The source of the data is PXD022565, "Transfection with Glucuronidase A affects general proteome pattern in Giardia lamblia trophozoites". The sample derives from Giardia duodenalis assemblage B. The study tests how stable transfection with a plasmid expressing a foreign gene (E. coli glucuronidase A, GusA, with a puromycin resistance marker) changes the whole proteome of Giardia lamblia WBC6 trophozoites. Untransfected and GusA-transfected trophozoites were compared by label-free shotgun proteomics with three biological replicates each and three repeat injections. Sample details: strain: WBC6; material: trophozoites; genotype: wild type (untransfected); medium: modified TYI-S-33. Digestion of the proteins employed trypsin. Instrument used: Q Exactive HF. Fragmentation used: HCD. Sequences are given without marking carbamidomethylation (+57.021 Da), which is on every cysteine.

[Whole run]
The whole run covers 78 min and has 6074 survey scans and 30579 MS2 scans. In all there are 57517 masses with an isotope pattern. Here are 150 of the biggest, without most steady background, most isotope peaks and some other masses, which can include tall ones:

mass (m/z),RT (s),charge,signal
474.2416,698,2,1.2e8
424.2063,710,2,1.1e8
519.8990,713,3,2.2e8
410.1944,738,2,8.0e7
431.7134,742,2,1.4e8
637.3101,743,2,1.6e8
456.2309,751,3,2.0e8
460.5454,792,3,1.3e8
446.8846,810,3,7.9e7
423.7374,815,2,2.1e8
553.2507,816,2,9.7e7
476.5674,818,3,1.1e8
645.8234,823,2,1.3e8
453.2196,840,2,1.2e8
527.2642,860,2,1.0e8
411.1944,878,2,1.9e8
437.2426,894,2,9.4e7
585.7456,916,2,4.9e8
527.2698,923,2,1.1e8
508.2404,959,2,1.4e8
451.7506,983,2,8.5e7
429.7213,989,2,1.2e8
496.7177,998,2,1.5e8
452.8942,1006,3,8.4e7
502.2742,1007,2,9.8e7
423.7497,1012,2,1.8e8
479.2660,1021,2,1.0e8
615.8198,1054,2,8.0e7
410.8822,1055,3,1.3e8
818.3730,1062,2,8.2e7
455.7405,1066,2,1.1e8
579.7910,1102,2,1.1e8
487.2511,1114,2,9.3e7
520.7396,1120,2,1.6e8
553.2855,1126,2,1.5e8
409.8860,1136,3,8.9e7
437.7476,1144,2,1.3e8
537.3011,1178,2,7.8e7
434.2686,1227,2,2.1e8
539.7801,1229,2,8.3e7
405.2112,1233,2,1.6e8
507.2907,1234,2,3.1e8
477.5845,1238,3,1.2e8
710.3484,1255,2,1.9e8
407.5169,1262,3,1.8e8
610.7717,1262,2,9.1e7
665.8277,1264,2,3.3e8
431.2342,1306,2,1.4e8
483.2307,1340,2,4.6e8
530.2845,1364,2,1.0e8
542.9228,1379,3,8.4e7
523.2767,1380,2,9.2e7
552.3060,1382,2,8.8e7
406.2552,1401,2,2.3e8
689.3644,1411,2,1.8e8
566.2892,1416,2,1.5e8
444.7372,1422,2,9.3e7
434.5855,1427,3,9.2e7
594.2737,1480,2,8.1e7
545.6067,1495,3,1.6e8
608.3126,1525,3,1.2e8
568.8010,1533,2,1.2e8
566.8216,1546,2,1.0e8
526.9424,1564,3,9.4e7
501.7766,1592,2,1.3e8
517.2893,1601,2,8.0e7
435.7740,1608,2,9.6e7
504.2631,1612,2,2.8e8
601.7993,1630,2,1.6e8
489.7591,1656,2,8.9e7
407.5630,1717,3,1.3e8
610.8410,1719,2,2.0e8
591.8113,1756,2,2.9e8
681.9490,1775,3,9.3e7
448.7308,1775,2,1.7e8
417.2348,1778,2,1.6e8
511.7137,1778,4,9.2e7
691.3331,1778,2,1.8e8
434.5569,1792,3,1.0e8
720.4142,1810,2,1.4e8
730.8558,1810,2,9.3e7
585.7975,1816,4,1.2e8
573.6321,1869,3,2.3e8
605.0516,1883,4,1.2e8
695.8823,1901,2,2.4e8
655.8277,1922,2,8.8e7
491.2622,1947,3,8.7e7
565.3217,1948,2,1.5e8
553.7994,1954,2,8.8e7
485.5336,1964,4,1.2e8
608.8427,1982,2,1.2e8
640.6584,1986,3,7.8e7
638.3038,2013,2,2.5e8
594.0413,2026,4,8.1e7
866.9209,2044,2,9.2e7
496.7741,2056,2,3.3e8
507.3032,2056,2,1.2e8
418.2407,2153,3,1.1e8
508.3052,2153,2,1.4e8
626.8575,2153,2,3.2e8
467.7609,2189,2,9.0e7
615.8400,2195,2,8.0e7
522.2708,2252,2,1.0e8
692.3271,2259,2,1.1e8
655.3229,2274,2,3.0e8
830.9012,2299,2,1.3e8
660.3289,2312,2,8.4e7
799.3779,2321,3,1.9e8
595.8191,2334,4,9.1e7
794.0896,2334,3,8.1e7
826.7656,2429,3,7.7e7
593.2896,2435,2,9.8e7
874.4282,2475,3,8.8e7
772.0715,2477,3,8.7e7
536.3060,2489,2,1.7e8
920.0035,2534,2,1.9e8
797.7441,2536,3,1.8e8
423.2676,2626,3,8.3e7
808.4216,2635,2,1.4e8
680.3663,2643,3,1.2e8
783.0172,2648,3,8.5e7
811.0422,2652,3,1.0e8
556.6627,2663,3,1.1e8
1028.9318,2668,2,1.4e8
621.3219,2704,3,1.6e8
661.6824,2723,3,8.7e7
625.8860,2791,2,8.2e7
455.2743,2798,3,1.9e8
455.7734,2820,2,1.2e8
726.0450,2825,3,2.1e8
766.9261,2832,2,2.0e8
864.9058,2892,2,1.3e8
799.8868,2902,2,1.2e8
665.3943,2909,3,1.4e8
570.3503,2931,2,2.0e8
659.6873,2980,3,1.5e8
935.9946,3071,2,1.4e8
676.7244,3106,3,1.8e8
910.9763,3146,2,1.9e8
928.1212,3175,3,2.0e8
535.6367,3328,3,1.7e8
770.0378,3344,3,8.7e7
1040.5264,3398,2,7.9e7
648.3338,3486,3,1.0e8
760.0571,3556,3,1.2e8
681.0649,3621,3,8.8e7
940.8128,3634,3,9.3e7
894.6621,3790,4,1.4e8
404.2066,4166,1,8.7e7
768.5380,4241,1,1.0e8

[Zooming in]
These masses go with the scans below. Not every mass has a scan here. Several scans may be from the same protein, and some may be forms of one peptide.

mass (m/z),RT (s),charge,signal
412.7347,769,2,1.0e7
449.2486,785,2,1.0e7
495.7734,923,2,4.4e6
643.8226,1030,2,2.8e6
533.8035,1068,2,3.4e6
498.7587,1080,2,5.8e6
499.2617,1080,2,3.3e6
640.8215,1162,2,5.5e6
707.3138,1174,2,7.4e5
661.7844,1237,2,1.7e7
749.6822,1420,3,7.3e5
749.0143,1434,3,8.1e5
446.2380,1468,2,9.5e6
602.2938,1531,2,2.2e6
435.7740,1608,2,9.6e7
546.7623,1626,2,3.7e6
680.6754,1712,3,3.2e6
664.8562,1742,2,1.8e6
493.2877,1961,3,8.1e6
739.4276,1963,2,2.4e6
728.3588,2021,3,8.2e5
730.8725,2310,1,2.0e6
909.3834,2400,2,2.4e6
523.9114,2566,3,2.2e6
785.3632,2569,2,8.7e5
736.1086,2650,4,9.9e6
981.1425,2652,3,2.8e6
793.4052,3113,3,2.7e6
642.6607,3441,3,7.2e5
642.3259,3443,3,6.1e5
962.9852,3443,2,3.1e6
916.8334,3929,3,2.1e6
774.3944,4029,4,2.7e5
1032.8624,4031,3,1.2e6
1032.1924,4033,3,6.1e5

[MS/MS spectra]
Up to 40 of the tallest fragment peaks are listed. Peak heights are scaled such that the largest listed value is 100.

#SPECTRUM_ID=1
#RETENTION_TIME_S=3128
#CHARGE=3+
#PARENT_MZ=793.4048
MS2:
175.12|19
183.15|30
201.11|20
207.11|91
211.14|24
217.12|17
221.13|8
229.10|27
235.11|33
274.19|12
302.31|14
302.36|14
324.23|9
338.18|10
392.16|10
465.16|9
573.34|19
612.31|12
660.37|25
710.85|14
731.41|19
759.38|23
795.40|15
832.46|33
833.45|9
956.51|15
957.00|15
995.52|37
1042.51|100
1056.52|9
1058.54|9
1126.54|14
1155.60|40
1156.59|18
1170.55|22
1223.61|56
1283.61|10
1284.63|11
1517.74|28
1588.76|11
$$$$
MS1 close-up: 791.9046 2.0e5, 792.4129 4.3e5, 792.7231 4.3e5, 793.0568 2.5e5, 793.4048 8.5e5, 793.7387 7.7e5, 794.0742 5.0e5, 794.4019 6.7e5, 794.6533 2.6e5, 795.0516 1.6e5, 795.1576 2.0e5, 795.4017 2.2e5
Possible peptides:
1. RPPLAMNFDIPMYTASGIEVR [0.99]
From: Clathrin associated adaptor complex/ mu2 subunit/ C-terminal domain protein (QR46_2108, A0A132NUX3)
Fragment assignments:
175.12: y1
183.15: internal-PL-CO
201.11: internal-PM-CO
211.14: internal-PL
229.10: internal-PM
274.19: y2
392.16: internal-PMY
573.34: y5
612.31: y11 2+
660.37: y6
731.41: y7
832.46: y8
995.52: y9
1042.51: b9
1126.54: y10
1155.60: b10
1223.61: y11

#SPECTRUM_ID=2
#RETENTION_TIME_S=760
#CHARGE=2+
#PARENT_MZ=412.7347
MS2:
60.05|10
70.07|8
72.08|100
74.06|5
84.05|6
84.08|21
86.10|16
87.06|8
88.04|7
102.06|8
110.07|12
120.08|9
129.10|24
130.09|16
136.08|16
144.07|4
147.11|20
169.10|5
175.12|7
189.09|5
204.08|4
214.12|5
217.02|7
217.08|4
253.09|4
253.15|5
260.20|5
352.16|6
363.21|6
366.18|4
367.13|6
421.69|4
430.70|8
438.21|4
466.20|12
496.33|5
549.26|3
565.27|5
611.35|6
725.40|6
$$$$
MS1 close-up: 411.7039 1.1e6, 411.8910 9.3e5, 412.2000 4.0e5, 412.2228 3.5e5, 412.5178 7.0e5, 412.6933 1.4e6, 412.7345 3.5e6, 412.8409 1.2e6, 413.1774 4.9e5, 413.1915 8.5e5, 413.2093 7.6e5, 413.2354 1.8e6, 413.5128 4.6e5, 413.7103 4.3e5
Possible peptides:
1. VNDHVIK [0.99]
Fragment assignments:
72.08: Imm-V
84.08: Imm-K-NH3
86.10: Imm-L/I
87.06: Imm-N
88.04: Imm-D
110.07: Imm-H
129.10: y1-H2O
130.09: y1-NH3
147.11: y1
214.12: b2
253.09: internal-DH
260.20: y2
352.16: internal-DHV
363.21: y6 2+
367.13: internal-NDH
438.21: a4
466.20: b4
496.33: y4
565.27: b5
611.35: y5
725.40: y6

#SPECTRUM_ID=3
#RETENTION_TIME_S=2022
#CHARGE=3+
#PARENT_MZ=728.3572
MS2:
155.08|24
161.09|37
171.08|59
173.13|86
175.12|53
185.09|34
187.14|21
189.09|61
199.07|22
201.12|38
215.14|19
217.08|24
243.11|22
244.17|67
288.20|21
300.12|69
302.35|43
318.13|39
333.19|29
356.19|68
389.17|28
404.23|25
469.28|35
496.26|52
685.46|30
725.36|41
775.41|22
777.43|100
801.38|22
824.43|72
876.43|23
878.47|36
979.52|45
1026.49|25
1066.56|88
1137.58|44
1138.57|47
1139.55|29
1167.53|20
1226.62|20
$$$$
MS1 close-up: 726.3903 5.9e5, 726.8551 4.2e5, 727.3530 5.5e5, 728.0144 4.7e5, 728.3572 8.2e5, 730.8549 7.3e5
Possible peptides:
1. NLQLVHENSEQALESCRR [0.55]
From: Uncharacterized protein (QR46_1418, A0A132NWT5), if the peptide is right
Fragment assignments:
175.12: y1
356.19: b3
469.28: b4
1026.49: y17-NH3 2+

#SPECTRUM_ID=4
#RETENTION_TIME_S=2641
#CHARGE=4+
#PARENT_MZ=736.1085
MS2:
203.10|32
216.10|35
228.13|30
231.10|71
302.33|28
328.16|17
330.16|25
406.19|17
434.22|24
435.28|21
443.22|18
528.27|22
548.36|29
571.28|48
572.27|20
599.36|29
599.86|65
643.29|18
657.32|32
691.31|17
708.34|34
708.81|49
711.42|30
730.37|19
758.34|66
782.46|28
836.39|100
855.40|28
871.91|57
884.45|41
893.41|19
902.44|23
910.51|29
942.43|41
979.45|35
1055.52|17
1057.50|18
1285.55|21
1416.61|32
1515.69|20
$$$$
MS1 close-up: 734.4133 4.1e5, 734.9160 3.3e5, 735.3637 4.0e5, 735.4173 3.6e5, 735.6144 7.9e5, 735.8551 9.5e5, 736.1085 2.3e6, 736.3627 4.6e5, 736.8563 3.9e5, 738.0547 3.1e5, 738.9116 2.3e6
Possible peptides:
1. TEVAQQVAGVSQAGVVMDDLSFHHCVR via the M+1 peak [0.99]
From: Clathrin associated adaptor complex/ mu2 subunit/ C-terminal domain protein (QR46_2108, A0A132NUX3)
Fragment assignments:
203.10: a2
216.10: internal-SQ
228.13: internal-QV
231.10: b2
328.16: internal-AQQ
330.16: b3
434.22: y3
528.27: y8 2+
571.28: y4
643.29: y10 2+
657.32: b6
691.31: y5-NH3
708.34: y5
708.81: y11 2+
758.34: y12 2+
836.39: y14 2+
855.40: y6
871.91: y15 2+
884.45: b9
942.43: y7
979.45: y17 2+
1055.52: y8
1057.50: y19 2+
1416.61: y11
1515.69: y12

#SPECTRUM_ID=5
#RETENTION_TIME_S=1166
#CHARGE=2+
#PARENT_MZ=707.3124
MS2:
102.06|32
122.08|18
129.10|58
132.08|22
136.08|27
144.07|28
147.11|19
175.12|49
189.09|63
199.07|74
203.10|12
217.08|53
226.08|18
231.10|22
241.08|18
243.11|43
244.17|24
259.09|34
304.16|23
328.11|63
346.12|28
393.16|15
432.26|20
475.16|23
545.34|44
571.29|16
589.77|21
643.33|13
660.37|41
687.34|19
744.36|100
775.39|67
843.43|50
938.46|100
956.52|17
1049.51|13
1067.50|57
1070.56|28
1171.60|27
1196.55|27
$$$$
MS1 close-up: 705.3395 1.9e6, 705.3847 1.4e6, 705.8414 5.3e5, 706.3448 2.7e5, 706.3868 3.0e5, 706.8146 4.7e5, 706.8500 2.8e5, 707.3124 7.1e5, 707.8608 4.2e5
Possible peptides:
1. DTEEYDDLKER via the M+1 peak [0.99]
Fragment assignments:
102.06: Imm-E
136.08: Imm-Y
175.12: y1
189.09: a2
199.07: b2-H2O
203.10: internal-TE-CO
217.08: b2
231.10: internal-TE
241.08: internal-EE-H2O
259.09: internal-EE
304.16: y2
328.11: b3-H2O
346.12: b3
432.26: y3
475.16: b4
545.34: y4
589.77: y9-H2O 2+
643.33: y5-NH3
660.37: y5
775.39: y6
938.46: y7
1067.50: y8
1196.55: y9

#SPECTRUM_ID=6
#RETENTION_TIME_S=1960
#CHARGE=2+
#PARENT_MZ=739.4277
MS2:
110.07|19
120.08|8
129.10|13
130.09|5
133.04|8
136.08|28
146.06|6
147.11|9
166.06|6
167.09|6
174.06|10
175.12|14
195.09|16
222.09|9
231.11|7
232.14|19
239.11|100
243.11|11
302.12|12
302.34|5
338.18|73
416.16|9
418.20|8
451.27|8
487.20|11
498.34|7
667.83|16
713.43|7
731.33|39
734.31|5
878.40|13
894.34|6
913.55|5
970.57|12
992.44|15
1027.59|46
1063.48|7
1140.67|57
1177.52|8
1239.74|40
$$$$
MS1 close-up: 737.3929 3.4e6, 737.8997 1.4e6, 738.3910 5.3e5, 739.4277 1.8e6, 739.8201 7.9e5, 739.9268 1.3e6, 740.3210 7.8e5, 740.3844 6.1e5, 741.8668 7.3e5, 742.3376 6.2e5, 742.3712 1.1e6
Possible peptides:
1. THVLGGSISQPIIR [0.50]
2. THVLGGSISQPILR [0.50]
From: Clathrin associated adaptor complex/ mu2 subunit/ C-terminal domain protein (QR46_2108, A0A132NUX3)
Fragment assignments for the leading candidate:
110.07: Imm-H
175.12: y1
239.11: b2
338.18: b3
451.27: b4
498.34: y4
713.43: y6
913.55: y8
970.57: y9
1027.59: y10
1140.67: y11
1239.74: y12

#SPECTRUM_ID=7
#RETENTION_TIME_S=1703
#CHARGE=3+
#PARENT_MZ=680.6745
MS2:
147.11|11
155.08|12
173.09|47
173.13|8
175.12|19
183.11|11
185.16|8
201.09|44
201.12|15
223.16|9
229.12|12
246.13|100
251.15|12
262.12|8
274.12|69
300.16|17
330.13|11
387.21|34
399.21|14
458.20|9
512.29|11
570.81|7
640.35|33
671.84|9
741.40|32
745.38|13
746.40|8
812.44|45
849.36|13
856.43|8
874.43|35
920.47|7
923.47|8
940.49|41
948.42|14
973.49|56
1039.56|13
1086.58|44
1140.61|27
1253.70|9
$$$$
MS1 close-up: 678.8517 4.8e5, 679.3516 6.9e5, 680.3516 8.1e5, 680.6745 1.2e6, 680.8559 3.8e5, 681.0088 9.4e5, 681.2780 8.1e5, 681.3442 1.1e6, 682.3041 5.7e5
Possible peptides:
1. AEESNQQITVQATGALSHR [0.99]
From: Clathrin associated adaptor complex/ mu2 subunit/ C-terminal domain protein (QR46_2108, A0A132NUX3)
Fragment assignments:
173.09: a2
173.13: internal-TV-CO
175.12: y1
183.11: internal-TV-H2O
201.09: b2
201.12: internal-TV
330.13: b3
399.21: y3
512.29: y4
570.81: y11 2+
640.35: y6
741.40: y7
746.40: y14-H2O 2+
812.44: y8
920.47: y17 2+
923.47: y9-NH3
940.49: y9
1039.56: y10
1140.61: y11
1253.70: y12

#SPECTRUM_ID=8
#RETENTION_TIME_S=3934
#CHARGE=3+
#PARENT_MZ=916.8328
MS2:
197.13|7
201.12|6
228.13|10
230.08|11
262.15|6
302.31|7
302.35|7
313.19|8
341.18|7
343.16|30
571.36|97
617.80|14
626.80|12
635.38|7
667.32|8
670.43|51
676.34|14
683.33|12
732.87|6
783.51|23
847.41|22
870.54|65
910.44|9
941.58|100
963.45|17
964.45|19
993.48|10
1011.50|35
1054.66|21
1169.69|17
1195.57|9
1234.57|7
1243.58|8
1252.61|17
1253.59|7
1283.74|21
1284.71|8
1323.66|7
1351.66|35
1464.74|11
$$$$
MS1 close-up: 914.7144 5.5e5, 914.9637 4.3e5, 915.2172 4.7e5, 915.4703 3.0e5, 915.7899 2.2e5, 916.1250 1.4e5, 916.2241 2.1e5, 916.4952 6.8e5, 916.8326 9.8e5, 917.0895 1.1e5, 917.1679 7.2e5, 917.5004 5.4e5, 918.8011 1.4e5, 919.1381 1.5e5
Possible peptides:
1. LATLVHCDTPSGVLNDIASLVPVLSR via the M+1 peak [0.99]
Fragment assignments:
197.13: internal-VP
201.12: internal-SL
228.13: internal-LN
230.08: internal-ND
262.15: y2
341.18: internal-PSGV
343.16: internal-LND
571.36: y5
617.80: b12-H2O 2+
626.80: b12 2+
635.38: b6
667.32: b13-H2O 2+
670.43: y6
676.34: b13 2+
732.87: b14 2+
783.51: y7
847.41: b16 2+
870.54: y8
910.44: b8
941.58: y9
993.48: b9-H2O
1011.50: b9
1054.66: y10
1169.69: y11
1195.57: b11
1252.61: b12
1283.74: y12
1351.66: b13
1464.74: b14

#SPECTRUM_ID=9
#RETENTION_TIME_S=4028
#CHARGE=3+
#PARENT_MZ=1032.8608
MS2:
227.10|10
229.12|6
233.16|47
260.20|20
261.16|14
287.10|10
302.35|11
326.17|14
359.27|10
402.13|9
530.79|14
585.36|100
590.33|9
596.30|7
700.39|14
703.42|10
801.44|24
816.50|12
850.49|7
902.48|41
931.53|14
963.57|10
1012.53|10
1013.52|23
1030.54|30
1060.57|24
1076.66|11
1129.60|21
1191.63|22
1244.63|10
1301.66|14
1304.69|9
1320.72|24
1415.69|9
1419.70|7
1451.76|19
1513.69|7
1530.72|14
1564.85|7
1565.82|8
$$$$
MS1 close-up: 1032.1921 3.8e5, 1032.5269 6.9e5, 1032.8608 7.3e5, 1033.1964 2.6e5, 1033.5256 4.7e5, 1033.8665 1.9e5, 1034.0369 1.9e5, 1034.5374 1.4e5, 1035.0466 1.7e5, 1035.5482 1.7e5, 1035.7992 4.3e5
Possible peptides:
1. FIPLIHELLDEMIDNGDVQTTDPEVLK via the M+2 peak [0.99]
From: Clathrin associated adaptor complex/ mu2 subunit/ C-terminal domain protein (QR46_2108, A0A132NUX3)
Fragment assignments:
227.10: internal-PE
229.12: internal-LD
233.16: a2
260.20: y2
261.16: b2
287.10: internal-DNG
326.17: internal-PEV
359.27: y3
402.13: internal-DNGD
585.36: y5
590.33: internal-PLIHE
700.39: y6
703.42: b6-H2O
801.44: y7
850.49: b7
902.48: y8
963.57: b8
1012.53: y9-H2O
1013.52: y9-NH3
1030.54: y9
1076.66: b9
1129.60: y10
1244.63: y11
1301.66: y12
1320.72: b11
1415.69: y13
1451.76: b12
1513.69: y14-NH3
1530.72: y14
1564.85: b13

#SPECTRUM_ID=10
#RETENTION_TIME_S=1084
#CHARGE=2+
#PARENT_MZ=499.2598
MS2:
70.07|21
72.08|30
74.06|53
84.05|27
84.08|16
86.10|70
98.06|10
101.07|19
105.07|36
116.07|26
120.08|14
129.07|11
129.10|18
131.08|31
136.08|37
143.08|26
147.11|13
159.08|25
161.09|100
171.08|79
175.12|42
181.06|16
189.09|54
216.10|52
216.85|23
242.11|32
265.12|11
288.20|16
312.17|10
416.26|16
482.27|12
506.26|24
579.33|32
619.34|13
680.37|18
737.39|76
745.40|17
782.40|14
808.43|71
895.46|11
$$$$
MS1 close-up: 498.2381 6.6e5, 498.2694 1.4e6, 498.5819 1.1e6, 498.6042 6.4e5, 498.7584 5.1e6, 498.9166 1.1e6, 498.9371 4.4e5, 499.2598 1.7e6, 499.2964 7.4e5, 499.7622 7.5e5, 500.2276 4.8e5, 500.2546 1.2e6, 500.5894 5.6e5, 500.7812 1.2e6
Possible peptides:
1. TSAGTYQIR via the M+1 peak [0.99]
From: Clathrin associated adaptor complex/ mu2 subunit/ C-terminal domain protein (QR46_2108, A0A132NUX3)
Fragment assignments:
74.06: a1
84.05: Imm-Q-NH3
86.10: Imm-L/I
101.07: Imm-Q
129.07: internal-AG
131.08: internal-SA-CO
136.08: Imm-Y
159.08: internal-SA
161.09: a2
171.08: b2-H2O
175.12: y1
189.09: b2
216.10: internal-SAG
242.11: b3-H2O
265.12: internal-TY
288.20: y2
416.26: y3
506.26: internal-TYQI
579.33: y4
680.37: y5
737.39: y6
808.43: y7
895.46: y8

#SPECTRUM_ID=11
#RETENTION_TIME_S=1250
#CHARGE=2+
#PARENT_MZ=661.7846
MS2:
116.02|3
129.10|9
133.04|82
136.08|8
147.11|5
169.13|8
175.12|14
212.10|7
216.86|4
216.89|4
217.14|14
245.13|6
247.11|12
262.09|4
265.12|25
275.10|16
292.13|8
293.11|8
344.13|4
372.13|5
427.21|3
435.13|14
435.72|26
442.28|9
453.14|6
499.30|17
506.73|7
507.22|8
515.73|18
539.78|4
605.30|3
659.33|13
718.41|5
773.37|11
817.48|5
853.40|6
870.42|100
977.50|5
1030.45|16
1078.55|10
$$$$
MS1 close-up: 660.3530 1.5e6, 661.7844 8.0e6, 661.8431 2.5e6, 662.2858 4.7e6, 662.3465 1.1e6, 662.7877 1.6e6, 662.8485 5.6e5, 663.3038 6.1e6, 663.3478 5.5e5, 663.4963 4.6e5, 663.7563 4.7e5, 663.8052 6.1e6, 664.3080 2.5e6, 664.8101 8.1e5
Possible peptides:
1. EYCPNCGPGIR [0.99]
From: SSU ribosomal protein S27AE / Ubiquitin (QR46_4439, A0A132NND5)
Fragment assignments:
133.04: Imm-C(cam)
136.08: Imm-Y
175.12: y1
212.10: internal-PN
265.12: a2
275.10: b2-H2O
293.11: b2
372.13: internal-CPN
427.21: y8-NH3 2+
435.13: b3-H2O
435.72: y8 2+
442.28: y4
453.14: b3
499.30: y5
507.22: y9-NH3 2+
515.73: y9 2+
659.33: y6
773.37: y7
853.40: y8-NH3
870.42: y8
1030.45: y9

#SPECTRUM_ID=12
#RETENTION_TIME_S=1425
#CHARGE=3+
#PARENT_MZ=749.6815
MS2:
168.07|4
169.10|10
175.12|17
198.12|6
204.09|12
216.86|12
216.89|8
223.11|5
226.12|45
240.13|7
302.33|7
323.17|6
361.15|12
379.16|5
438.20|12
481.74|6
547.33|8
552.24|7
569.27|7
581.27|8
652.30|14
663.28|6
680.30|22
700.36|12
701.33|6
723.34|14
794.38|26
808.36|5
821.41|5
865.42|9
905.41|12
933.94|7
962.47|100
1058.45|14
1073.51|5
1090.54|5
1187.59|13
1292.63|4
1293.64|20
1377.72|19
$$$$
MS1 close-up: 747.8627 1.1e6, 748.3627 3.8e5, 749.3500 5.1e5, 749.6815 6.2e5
Possible peptides:
1. YSQPPQDNQPQPAAAAYQDR via the M+2 peak [0.99]
Fragment assignments:
169.10: internal-PA
175.12: y1
198.12: internal-QP-CO
223.11: a2
226.12: internal-QP
240.13: internal-PAA
323.17: internal-QPP
361.15: b3-H2O
379.16: b3
438.20: internal-PPQD
481.74: y9 2+
552.24: internal-PPQDN
581.27: y4
652.30: y5
680.30: internal-PPQDNQ
701.33: b6
723.34: y6
794.38: y7
865.42: y8
933.94: y17 2+
962.47: y9
1058.45: b9
1073.51: y10-NH3
1090.54: y10
1187.59: y11

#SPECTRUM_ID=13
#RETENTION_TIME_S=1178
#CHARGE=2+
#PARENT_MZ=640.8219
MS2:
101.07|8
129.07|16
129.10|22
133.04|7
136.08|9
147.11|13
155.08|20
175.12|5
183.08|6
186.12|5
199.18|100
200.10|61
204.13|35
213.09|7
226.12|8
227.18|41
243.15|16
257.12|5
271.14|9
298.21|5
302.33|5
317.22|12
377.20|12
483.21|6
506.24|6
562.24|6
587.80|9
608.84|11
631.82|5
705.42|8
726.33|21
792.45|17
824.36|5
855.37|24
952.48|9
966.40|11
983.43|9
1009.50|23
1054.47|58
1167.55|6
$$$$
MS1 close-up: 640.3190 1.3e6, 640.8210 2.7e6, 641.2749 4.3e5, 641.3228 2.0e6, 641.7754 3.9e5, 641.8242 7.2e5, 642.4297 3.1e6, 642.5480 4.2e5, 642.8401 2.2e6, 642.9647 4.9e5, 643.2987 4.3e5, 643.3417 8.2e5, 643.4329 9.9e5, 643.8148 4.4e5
Possible peptides:
1. IIAQEGYETEK [0.99]
From: Clathrin associated adaptor complex/ mu2 subunit/ C-terminal domain protein (QR46_2108, A0A132NUX3)
Fragment assignments:
101.07: Imm-Q
129.10: y1-H2O
136.08: Imm-Y
147.11: y1
199.18: a2
200.10: internal-AQ
227.18: b2
298.21: b3
377.20: y3
483.21: y8-H2O 2+
506.24: y4
631.82: parent-H2O 2+
726.33: y6
855.37: y7
966.40: y8-NH3
983.43: y8
1054.47: y9
1167.55: y10

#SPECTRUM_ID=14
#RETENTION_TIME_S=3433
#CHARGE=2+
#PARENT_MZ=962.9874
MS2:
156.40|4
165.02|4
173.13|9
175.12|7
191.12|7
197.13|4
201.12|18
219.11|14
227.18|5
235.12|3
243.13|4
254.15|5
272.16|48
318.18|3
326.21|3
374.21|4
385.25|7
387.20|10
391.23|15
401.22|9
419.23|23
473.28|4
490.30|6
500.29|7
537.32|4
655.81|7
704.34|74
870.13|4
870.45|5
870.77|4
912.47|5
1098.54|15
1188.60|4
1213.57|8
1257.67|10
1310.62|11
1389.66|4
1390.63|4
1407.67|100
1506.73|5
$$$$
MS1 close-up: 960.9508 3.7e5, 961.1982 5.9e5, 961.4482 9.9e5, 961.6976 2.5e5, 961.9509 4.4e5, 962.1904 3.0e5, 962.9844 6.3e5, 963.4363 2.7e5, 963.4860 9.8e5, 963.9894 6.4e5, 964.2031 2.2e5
Possible peptides:
1. SIAFVPPDGEFQLMAFR [0.99]
From: Clathrin associated adaptor complex/ mu2 subunit/ C-terminal domain protein (QR46_2108, A0A132NUX3)
Fragment assignments:
173.13: a2
175.12: y1
191.12: internal-AF-CO
197.13: internal-VP
201.12: b2
219.11: internal-AF
254.15: b3-H2O
272.16: b3
318.18: internal-AFV
391.23: a4
401.22: b4-H2O
419.23: b4
500.29: b5-H2O
655.81: y11 2+
704.34: y12 2+
912.47: y7
1098.54: y9
1213.57: y10
1310.62: y11
1389.66: y12-H2O
1407.67: y12
1506.73: y13

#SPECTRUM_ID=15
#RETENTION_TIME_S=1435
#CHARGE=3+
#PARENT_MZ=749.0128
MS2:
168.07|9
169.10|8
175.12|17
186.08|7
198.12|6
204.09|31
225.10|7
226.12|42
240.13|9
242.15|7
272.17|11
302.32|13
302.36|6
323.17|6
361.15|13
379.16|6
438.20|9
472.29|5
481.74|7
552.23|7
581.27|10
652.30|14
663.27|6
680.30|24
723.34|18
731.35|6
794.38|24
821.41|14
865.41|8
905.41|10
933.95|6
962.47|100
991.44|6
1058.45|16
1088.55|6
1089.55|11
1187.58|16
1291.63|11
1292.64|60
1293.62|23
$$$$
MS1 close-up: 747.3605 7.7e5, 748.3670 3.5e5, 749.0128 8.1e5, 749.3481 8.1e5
Possible peptides:
1. YSQPPQDNQPQPAAAAYQDR [0.90]
Fragment assignments:
169.10: internal-PA
175.12: y1
198.12: internal-QP-CO
226.12: internal-QP
240.13: internal-PAA
323.17: internal-QPP
361.15: b3-H2O
379.16: b3
438.20: internal-PPQD
481.74: y9 2+
581.27: y4
652.30: y5
680.30: internal-PPQDNQ
723.34: y6
794.38: y7
865.41: y8
933.95: y17 2+
962.47: y9
1058.45: b9
1187.58: y11

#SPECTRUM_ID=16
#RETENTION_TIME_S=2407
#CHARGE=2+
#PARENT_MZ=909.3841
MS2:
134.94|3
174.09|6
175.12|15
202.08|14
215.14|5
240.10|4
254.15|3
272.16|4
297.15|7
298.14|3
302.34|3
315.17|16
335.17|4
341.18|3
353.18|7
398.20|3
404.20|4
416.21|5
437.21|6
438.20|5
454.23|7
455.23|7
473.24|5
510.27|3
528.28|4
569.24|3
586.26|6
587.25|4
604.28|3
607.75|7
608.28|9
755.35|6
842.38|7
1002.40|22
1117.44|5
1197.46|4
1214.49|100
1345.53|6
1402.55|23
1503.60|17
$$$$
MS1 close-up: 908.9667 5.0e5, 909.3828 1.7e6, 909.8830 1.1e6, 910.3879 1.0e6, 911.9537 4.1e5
Possible peptides:
1. NSLTGMPDCSFGFNDR [0.99]
From: Clathrin associated adaptor complex/ mu2 subunit/ C-terminal domain protein (QR46_2108, A0A132NUX3)
Fragment assignments:
174.09: a2
175.12: y1
202.08: b2
215.14: internal-LT
254.15: internal-LTG-H2O
272.16: internal-LTG
297.15: b3-H2O
298.14: b3-NH3
315.17: b3
398.20: b4-H2O
416.21: b4
455.23: b5-H2O
473.24: b5
586.26: b6-H2O
587.25: b6-NH3
604.28: b6
607.75: y10 2+
608.28: y5
755.35: y6
842.38: y7
1002.40: y8
1117.44: y9
1197.46: y10-NH3
1214.49: y10
1345.53: y11
1402.55: y12
1503.60: y13

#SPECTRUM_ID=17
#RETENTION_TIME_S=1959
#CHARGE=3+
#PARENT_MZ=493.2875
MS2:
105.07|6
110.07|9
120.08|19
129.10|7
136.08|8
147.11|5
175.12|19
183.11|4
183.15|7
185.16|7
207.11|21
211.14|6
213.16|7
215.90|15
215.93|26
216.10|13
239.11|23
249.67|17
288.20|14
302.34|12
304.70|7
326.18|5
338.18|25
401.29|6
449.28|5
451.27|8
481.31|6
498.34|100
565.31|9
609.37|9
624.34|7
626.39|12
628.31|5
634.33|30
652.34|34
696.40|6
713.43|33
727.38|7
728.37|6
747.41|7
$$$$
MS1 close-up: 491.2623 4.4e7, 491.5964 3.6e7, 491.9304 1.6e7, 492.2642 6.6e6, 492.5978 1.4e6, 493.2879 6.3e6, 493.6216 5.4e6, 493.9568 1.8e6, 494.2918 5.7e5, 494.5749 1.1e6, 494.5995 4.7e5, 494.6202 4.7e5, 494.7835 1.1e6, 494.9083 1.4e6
Possible peptides:
1. THVLGGSISQPIIR [0.50]
2. THVLGGSISQPILR [0.50]
From: Clathrin associated adaptor complex/ mu2 subunit/ C-terminal domain protein (QR46_2108, A0A132NUX3)
Fragment assignments for the leading candidate:
110.07: Imm-H
175.12: y1
183.15: internal-PI-CO
185.16: internal-VL-CO
211.14: internal-PI
213.16: internal-VL
216.10: internal-SQ
239.11: b2
249.67: y4 2+
288.20: y2
338.18: b3
401.29: y3
451.27: b4
481.31: y4-NH3
498.34: y4
565.31: b6
609.37: y5-NH3
624.34: a7
626.39: y5
634.33: b7-H2O
652.34: b7
696.40: y6-NH3
713.43: y6
747.41: b8-H2O

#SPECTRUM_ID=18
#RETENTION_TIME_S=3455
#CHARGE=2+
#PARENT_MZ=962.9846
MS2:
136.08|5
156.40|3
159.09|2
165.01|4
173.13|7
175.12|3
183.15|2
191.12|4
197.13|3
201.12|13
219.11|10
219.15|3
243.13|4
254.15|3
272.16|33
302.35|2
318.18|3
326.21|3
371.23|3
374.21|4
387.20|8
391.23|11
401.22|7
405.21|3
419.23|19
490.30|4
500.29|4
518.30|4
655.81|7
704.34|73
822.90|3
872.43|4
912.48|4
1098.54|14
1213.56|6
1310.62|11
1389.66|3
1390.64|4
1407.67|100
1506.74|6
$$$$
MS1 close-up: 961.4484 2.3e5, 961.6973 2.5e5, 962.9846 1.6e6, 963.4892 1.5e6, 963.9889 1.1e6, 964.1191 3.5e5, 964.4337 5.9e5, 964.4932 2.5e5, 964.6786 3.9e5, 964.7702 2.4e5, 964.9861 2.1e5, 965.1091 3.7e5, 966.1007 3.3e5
Same precursor as scan 14 and at about the same time. The peaks in common include that scan's y7, y9, y10, y11, y11 2+, y12, y12 2+ and y13.
Possible peptides:
1. SIAFVPPDGEFQLMAFR [0.99]
From: Clathrin associated adaptor complex/ mu2 subunit/ C-terminal domain protein (QR46_2108, A0A132NUX3)
Fragment assignments:
173.13: a2
175.12: y1
191.12: internal-AF-CO
197.13: internal-VP
201.12: b2
219.11: internal-AF
254.15: b3-H2O
272.16: b3
318.18: internal-AFV
391.23: a4
401.22: b4-H2O
419.23: b4
490.30: a5
500.29: b5-H2O
518.30: b5
655.81: y11 2+
704.34: y12 2+
912.48: y7
1098.54: y9
1213.56: y10
1310.62: y11
1389.66: y12-H2O
1390.64: y12-NH3
1407.67: y12
1506.74: y13

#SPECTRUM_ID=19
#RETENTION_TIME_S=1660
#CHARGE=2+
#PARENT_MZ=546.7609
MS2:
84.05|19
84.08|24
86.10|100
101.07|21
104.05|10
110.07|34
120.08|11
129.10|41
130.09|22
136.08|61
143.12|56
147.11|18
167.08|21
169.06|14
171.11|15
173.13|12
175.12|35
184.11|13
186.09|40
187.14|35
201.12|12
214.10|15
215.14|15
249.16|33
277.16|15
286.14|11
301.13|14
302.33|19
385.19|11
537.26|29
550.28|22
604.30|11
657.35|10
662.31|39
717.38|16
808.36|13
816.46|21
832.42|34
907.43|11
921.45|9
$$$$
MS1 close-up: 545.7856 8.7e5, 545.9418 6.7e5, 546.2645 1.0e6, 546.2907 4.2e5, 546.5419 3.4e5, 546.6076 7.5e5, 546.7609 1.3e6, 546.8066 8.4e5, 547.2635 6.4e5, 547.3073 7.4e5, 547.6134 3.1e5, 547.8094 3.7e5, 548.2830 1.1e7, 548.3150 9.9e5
Possible peptides:
1. GQVEEPFMR [0.98]
Fragment assignments:
84.05: Imm-E-H2O
101.07: Imm-Q
104.05: Imm-M
120.08: Imm-F
169.06: b2-NH3
175.12: y1
186.09: b2
550.28: y4
808.36: y6
907.43: y7

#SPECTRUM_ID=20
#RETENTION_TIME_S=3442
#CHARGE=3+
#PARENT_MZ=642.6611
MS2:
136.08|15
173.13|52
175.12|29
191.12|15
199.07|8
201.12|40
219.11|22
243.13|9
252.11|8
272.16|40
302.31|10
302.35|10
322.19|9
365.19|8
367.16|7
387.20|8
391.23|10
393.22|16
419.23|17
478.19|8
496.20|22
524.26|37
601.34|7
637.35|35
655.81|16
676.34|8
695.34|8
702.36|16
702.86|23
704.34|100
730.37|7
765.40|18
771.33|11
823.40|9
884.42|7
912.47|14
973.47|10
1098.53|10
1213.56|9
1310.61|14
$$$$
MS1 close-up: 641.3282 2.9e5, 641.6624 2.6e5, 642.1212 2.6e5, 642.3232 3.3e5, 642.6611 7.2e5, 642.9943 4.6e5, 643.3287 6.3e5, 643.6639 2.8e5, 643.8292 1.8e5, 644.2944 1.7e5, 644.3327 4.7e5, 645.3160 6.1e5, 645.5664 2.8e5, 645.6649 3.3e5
Possible peptides:
1. SIAFVPPDGEFQLMAFR via the M+1 peak [0.99]
From: Clathrin associated adaptor complex/ mu2 subunit/ C-terminal domain protein (QR46_2108, A0A132NUX3)
Fragment assignments:
173.13: a2
175.12: y1
191.12: internal-AF-CO
201.12: b2
219.11: internal-AF
272.16: b3
322.19: y2
367.16: internal-PPDG
391.23: a4
393.22: y3
419.23: b4
496.20: internal-PPDGE
524.26: y4
637.35: y5
655.81: y11 2+
695.34: y12-H2O 2+
704.34: y12 2+
765.40: y6
912.47: y7
1098.53: y9
1213.56: y10
1310.61: y11

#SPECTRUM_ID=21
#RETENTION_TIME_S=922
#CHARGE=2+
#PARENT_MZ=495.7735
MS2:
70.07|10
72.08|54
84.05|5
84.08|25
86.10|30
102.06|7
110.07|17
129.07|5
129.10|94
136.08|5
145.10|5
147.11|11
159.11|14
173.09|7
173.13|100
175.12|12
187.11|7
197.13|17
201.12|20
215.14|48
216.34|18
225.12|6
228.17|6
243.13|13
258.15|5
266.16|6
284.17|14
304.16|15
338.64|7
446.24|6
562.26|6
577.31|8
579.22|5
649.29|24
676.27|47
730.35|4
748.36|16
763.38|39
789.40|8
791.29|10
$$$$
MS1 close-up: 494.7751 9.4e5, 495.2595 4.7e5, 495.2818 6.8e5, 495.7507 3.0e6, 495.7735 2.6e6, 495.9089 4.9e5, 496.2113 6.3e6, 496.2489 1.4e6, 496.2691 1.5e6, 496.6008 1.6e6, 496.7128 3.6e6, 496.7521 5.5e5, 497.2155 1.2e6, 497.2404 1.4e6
Possible peptides:
1. VKGEIASMR [0.99]
Fragment assignments:
72.08: Imm-V
84.05: Imm-E-H2O
84.08: Imm-K-NH3
86.10: Imm-L/I
102.06: Imm-E
175.12: y1
228.17: b2
446.24: y8 2+
577.31: y5
763.38: y7

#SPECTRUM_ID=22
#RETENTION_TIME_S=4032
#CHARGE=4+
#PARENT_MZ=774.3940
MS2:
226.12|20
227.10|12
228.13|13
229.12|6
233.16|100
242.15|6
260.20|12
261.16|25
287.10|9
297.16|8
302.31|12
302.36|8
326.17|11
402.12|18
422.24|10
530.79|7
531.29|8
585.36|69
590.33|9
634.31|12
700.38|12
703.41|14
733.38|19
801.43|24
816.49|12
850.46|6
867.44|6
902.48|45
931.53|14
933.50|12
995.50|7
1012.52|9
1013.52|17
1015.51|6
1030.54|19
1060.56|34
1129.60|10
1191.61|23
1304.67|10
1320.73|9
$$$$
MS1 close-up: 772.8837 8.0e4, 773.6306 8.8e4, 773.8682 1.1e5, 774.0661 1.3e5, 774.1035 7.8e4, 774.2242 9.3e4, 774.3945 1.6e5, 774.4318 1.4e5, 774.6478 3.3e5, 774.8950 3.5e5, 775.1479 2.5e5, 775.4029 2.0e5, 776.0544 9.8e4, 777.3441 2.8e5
Possible peptides:
1. FIPLIHELLDEMIDNGDVQTTDPEVLK [0.90]
From: Clathrin associated adaptor complex/ mu2 subunit/ C-terminal domain protein (QR46_2108, A0A132NUX3)
Fragment assignments:
227.10: internal-PE
228.13: internal-VQ
229.12: internal-LD
233.16: a2
260.20: y2
261.16: b2
287.10: internal-DNG
326.17: internal-PEV
402.12: internal-DNGD
585.36: y5
590.33: internal-PLIHE
700.38: y6
703.41: internal-PLIHEL
801.43: y7
902.48: y8
1012.52: y9-H2O
1013.52: y9-NH3
1030.54: y9
1129.60: y10
1320.73: b11

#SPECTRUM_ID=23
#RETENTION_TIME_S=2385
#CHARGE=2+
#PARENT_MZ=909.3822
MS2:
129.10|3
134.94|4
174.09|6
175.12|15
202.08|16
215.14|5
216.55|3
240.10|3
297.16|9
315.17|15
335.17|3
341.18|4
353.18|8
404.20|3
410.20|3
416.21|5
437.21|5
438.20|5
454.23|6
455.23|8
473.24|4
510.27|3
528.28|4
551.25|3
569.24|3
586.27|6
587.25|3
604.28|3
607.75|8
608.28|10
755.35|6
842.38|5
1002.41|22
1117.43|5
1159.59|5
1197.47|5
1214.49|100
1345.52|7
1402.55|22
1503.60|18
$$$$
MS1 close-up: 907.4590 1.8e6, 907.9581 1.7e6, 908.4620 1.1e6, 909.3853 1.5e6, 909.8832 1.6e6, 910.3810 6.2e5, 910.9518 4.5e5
The same precursor as scan 16 and at about the same time. The peaks in common include scan 16's y7, y8, y9, y10, y10 2+, y11, y12 and y13.
Possible peptides:
1. NSLTGMPDCSFGFNDR [0.99]
From: Clathrin associated adaptor complex/ mu2 subunit/ C-terminal domain protein (QR46_2108, A0A132NUX3)
Fragment assignments:
174.09: a2
175.12: y1
202.08: b2
215.14: internal-LT
297.16: b3-H2O
315.17: b3
416.21: b4
455.23: b5-H2O
551.25: y4
586.27: b6-H2O
587.25: b6-NH3
604.28: b6
607.75: y10 2+
608.28: y5
755.35: y6
842.38: y7
1002.41: y8
1117.43: y9
1197.47: y10-NH3
1214.49: y10
1345.52: y11
1402.55: y12
1503.60: y13

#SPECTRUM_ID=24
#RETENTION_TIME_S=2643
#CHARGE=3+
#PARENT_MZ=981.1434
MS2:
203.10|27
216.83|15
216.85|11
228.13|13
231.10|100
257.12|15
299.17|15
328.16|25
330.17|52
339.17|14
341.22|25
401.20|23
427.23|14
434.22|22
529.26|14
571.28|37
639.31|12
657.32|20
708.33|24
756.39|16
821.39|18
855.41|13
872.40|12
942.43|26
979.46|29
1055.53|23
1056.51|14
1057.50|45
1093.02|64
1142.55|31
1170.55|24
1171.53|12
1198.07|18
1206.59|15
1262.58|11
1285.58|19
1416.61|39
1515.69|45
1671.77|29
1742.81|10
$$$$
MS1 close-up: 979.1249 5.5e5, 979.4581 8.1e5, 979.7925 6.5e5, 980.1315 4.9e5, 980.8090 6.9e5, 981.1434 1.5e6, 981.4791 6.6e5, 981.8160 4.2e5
Possible peptides:
1. TEVAQQVAGVSQAGVVMDDLSFHHCVR via the M+1 peak [0.99]
From: Clathrin associated adaptor complex/ mu2 subunit/ C-terminal domain protein (QR46_2108, A0A132NUX3)
Fragment assignments:
203.10: a2
228.13: internal-QV
231.10: b2
257.12: internal-QQ
299.17: internal-VAQ
328.16: internal-AQQ
330.17: b3
401.20: b4
427.23: internal-VAQQ
434.22: y3
529.26: b5
571.28: y4
639.31: b6-H2O
657.32: b6
708.33: y5
756.39: b7
855.41: y6
942.43: y7
979.46: y17 2+
1055.53: y8
1057.50: y19 2+
1093.02: y20 2+
1142.55: y21 2+
1170.55: y9
1198.07: y22-NH3 2+
1206.59: y22 2+
1285.58: y10
1416.61: y11
1515.69: y12
1671.77: y14
1742.81: y15

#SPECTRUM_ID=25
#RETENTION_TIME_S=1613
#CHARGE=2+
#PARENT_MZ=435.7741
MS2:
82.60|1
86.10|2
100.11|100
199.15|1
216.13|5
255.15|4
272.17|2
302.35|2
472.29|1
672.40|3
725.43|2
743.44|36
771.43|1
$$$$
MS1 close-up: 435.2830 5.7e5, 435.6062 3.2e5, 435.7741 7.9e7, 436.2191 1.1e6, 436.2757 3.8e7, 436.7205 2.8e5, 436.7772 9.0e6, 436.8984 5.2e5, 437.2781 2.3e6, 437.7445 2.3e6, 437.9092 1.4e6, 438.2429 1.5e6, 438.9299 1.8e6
Possible peptides: no reliable match

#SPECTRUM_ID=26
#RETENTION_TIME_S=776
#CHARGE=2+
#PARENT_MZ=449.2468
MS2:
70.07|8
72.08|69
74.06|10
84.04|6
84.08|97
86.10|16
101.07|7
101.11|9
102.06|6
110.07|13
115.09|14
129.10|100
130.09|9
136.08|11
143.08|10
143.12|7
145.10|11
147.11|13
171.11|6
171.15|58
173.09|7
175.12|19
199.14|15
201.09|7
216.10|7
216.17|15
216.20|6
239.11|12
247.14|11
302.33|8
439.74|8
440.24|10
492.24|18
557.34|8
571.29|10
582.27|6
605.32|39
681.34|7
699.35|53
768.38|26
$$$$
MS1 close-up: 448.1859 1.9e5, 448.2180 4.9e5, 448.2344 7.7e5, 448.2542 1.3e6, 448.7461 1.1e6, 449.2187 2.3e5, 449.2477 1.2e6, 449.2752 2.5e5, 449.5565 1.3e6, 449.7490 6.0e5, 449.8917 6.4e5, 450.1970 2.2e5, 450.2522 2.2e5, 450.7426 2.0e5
Possible peptides:
1. VVGAGANGPR [0.90]
From: Clathrin associated adaptor complex/ mu2 subunit/ C-terminal domain protein (QR46_2108, A0A132NUX3)
Fragment assignments:
70.07: Imm-P
72.08: Imm-V
171.15: a2
175.12: y1
199.14: b2
440.24: parent-H2O 2+
571.29: y6
699.35: y8

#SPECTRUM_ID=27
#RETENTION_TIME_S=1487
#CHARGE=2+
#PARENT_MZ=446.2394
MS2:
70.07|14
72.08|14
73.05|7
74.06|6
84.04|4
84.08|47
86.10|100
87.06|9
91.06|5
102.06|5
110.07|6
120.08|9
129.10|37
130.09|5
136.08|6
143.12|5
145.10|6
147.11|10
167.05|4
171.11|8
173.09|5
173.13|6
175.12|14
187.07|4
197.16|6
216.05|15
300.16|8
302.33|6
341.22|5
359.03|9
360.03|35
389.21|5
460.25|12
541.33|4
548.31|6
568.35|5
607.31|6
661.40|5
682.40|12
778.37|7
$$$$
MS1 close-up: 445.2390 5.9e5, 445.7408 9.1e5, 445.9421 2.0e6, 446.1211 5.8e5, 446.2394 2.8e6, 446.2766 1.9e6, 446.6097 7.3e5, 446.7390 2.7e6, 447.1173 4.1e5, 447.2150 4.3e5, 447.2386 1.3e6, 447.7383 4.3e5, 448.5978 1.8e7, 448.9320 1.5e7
Possible peptides:
1. LGNFAVDR [0.99]
From: Clathrin associated adaptor complex/ mu2 subunit/ C-terminal domain protein (QR46_2108, A0A132NUX3)
Fragment assignments:
72.08: Imm-V
86.10: Imm-L/I
87.06: Imm-N
120.08: Imm-F
143.12: a2
171.11: b2
175.12: y1
389.21: y3
460.25: y4
607.31: y5
778.37: y7

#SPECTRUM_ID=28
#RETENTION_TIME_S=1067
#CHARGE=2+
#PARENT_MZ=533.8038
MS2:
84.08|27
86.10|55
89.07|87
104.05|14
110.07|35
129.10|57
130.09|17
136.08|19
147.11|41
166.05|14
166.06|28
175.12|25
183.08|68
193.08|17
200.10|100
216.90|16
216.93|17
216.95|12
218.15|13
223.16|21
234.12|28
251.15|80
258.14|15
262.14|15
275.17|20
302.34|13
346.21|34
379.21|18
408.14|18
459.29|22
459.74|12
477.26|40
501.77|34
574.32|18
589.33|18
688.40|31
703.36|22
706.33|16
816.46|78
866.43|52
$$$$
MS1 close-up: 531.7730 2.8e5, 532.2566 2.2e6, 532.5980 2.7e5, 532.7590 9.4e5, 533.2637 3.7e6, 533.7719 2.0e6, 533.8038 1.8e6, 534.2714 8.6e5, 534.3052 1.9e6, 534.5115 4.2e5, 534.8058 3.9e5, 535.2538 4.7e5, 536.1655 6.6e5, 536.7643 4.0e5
Possible peptides:
1. LHQVTEAIR [0.99]
Fragment assignments:
86.10: Imm-L/I
110.07: Imm-H
175.12: y1
223.16: a2
251.15: b2
379.21: b3
477.26: y8 2+
589.33: y5
688.40: y6
816.46: y7

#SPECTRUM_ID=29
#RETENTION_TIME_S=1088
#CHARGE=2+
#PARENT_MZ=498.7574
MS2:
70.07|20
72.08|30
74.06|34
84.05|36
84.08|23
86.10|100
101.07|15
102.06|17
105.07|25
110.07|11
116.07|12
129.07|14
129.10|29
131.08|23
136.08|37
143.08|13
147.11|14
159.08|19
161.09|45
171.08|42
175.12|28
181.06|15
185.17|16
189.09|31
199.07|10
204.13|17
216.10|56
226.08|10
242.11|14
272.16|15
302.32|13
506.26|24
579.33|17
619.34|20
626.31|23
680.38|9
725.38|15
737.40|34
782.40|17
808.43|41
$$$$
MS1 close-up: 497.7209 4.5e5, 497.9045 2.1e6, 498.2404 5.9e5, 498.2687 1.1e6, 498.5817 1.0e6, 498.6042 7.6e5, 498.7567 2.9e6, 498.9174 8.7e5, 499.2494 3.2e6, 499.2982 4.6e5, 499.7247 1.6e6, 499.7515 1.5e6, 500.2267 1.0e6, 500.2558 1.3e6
Possible peptides:
1. TSAGTYQIR [0.99]
From: Clathrin associated adaptor complex/ mu2 subunit/ C-terminal domain protein (QR46_2108, A0A132NUX3)
Fragment assignments:
74.06: a1
84.05: Imm-Q-NH3
86.10: Imm-L/I
101.07: Imm-Q
129.07: internal-AG
131.08: internal-SA-CO
136.08: Imm-Y
159.08: internal-SA
161.09: a2
171.08: b2-H2O
175.12: y1
189.09: b2
216.10: internal-SAG
242.11: b3-H2O
579.33: y4
680.38: y5
737.40: y6
808.43: y7

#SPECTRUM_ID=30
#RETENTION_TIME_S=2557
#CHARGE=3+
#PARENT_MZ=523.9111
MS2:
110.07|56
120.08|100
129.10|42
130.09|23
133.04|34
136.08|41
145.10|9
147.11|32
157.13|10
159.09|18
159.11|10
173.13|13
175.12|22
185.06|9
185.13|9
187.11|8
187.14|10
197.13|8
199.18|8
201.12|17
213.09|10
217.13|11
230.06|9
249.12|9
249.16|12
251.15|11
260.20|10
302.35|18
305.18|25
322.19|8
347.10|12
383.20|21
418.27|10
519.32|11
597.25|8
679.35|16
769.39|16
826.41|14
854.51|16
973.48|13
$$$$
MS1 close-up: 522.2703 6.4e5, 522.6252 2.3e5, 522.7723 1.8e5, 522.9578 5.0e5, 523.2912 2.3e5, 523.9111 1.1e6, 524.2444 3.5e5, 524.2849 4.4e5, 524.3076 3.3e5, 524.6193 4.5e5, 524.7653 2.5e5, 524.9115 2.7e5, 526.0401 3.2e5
Possible peptides:
1. CDALHFFCTISAK [0.99]
From: Clathrin associated adaptor complex/ mu2 subunit/ C-terminal domain protein (QR46_2108, A0A132NUX3)
Fragment assignments:
110.07: Imm-H
120.08: Imm-F
129.10: y1-H2O
130.09: y1-NH3
133.04: a1
147.11: y1
157.13: internal-AL-CO
185.13: internal-AL
201.12: y2-NH3
251.15: internal-LH
305.18: y3
322.19: internal-ALH
347.10: b3
418.27: y4
519.32: y5
597.25: b5
679.35: y6
826.41: y7
973.48: y8

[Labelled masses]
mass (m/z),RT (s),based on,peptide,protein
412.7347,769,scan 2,VNDHVIK,-
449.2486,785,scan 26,VVGAGANGPR,Clathrin associated adaptor complex/ mu2 subunit/ C-terminal domain protein (A0A132NUX3)
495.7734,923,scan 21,VKGEIASMR,-
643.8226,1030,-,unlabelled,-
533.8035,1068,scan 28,LHQVTEAIR,-
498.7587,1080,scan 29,TSAGTYQIR,Clathrin associated adaptor complex/ mu2 subunit/ C-terminal domain protein (A0A132NUX3)
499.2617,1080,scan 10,TSAGTYQIR via the M+1 peak,Clathrin associated adaptor complex/ mu2 subunit/ C-terminal domain protein (A0A132NUX3)
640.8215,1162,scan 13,IIAQEGYETEK,Clathrin associated adaptor complex/ mu2 subunit/ C-terminal domain protein (A0A132NUX3)
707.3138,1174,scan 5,DTEEYDDLKER via the M+1 peak,-
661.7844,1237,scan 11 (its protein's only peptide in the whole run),EYCPNCGPGIR,SSU ribosomal protein S27AE / Ubiquitin (A0A132NND5) (rests on one peptide)
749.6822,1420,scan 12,YSQPPQDNQPQPAAAAYQDR via the M+2 peak,-
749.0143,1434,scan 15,YSQPPQDNQPQPAAAAYQDR,-
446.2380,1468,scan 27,LGNFAVDR,Clathrin associated adaptor complex/ mu2 subunit/ C-terminal domain protein (A0A132NUX3)
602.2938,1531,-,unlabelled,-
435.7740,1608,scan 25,unlabelled,-
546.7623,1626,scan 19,GQVEEPFMR,-
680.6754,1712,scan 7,AEESNQQITVQATGALSHR,Clathrin associated adaptor complex/ mu2 subunit/ C-terminal domain protein (A0A132NUX3)
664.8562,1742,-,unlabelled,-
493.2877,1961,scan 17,THVLGGSISQPIIR (I or L uncertain),Clathrin associated adaptor complex/ mu2 subunit/ C-terminal domain protein (A0A132NUX3)
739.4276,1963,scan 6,THVLGGSISQPIIR (I or L uncertain),Clathrin associated adaptor complex/ mu2 subunit/ C-terminal domain protein (A0A132NUX3)
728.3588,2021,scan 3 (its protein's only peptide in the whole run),NLQLVHENSEQALESCRR (uncertain),"Uncharacterized protein (A0A132NWT5), if the peptide is right (rests on one peptide)"
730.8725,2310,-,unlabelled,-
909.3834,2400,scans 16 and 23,NSLTGMPDCSFGFNDR,Clathrin associated adaptor complex/ mu2 subunit/ C-terminal domain protein (A0A132NUX3)
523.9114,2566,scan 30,CDALHFFCTISAK,Clathrin associated adaptor complex/ mu2 subunit/ C-terminal domain protein (A0A132NUX3)
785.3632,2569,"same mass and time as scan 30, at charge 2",CDALHFFCTISAK,Clathrin associated adaptor complex/ mu2 subunit/ C-terminal domain protein (A0A132NUX3)
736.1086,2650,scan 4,TEVAQQVAGVSQAGVVMDDLSFHHCVR via the M+1 peak,Clathrin associated adaptor complex/ mu2 subunit/ C-terminal domain protein (A0A132NUX3)
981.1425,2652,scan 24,TEVAQQVAGVSQAGVVMDDLSFHHCVR via the M+1 peak,Clathrin associated adaptor complex/ mu2 subunit/ C-terminal domain protein (A0A132NUX3)
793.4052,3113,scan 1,RPPLAMNFDIPMYTASGIEVR,Clathrin associated adaptor complex/ mu2 subunit/ C-terminal domain protein (A0A132NUX3)
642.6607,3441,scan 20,SIAFVPPDGEFQLMAFR via the M+1 peak,Clathrin associated adaptor complex/ mu2 subunit/ C-terminal domain protein (A0A132NUX3)
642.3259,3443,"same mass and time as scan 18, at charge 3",SIAFVPPDGEFQLMAFR,Clathrin associated adaptor complex/ mu2 subunit/ C-terminal domain protein (A0A132NUX3)
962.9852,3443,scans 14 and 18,SIAFVPPDGEFQLMAFR,Clathrin associated adaptor complex/ mu2 subunit/ C-terminal domain protein (A0A132NUX3)
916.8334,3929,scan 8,LATLVHCDTPSGVLNDIASLVPVLSR via the M+1 peak,-
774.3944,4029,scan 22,FIPLIHELLDEMIDNGDVQTTDPEVLK,Clathrin associated adaptor complex/ mu2 subunit/ C-terminal domain protein (A0A132NUX3)
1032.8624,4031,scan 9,FIPLIHELLDEMIDNGDVQTTDPEVLK via the M+2 peak,Clathrin associated adaptor complex/ mu2 subunit/ C-terminal domain protein (A0A132NUX3)
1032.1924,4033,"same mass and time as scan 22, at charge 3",FIPLIHELLDEMIDNGDVQTTDPEVLK,Clathrin associated adaptor complex/ mu2 subunit/ C-terminal domain protein (A0A132NUX3)

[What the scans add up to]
- Scans 1, 4, 6, 7, 9, 10, 13, 14, 16, 17, 18, 20, 22, 23, 24, 26, 27, 29 and 30: 12 peptides of Clathrin associated adaptor complex/ mu2 subunit/ C-terminal domain protein (QR46_2108, A0A132NUX3). These scans cover residues 34-47, 58-70, 103-129, 141-159, 201-278, 385-405, 409-419 and 425-433 of its 434 residues.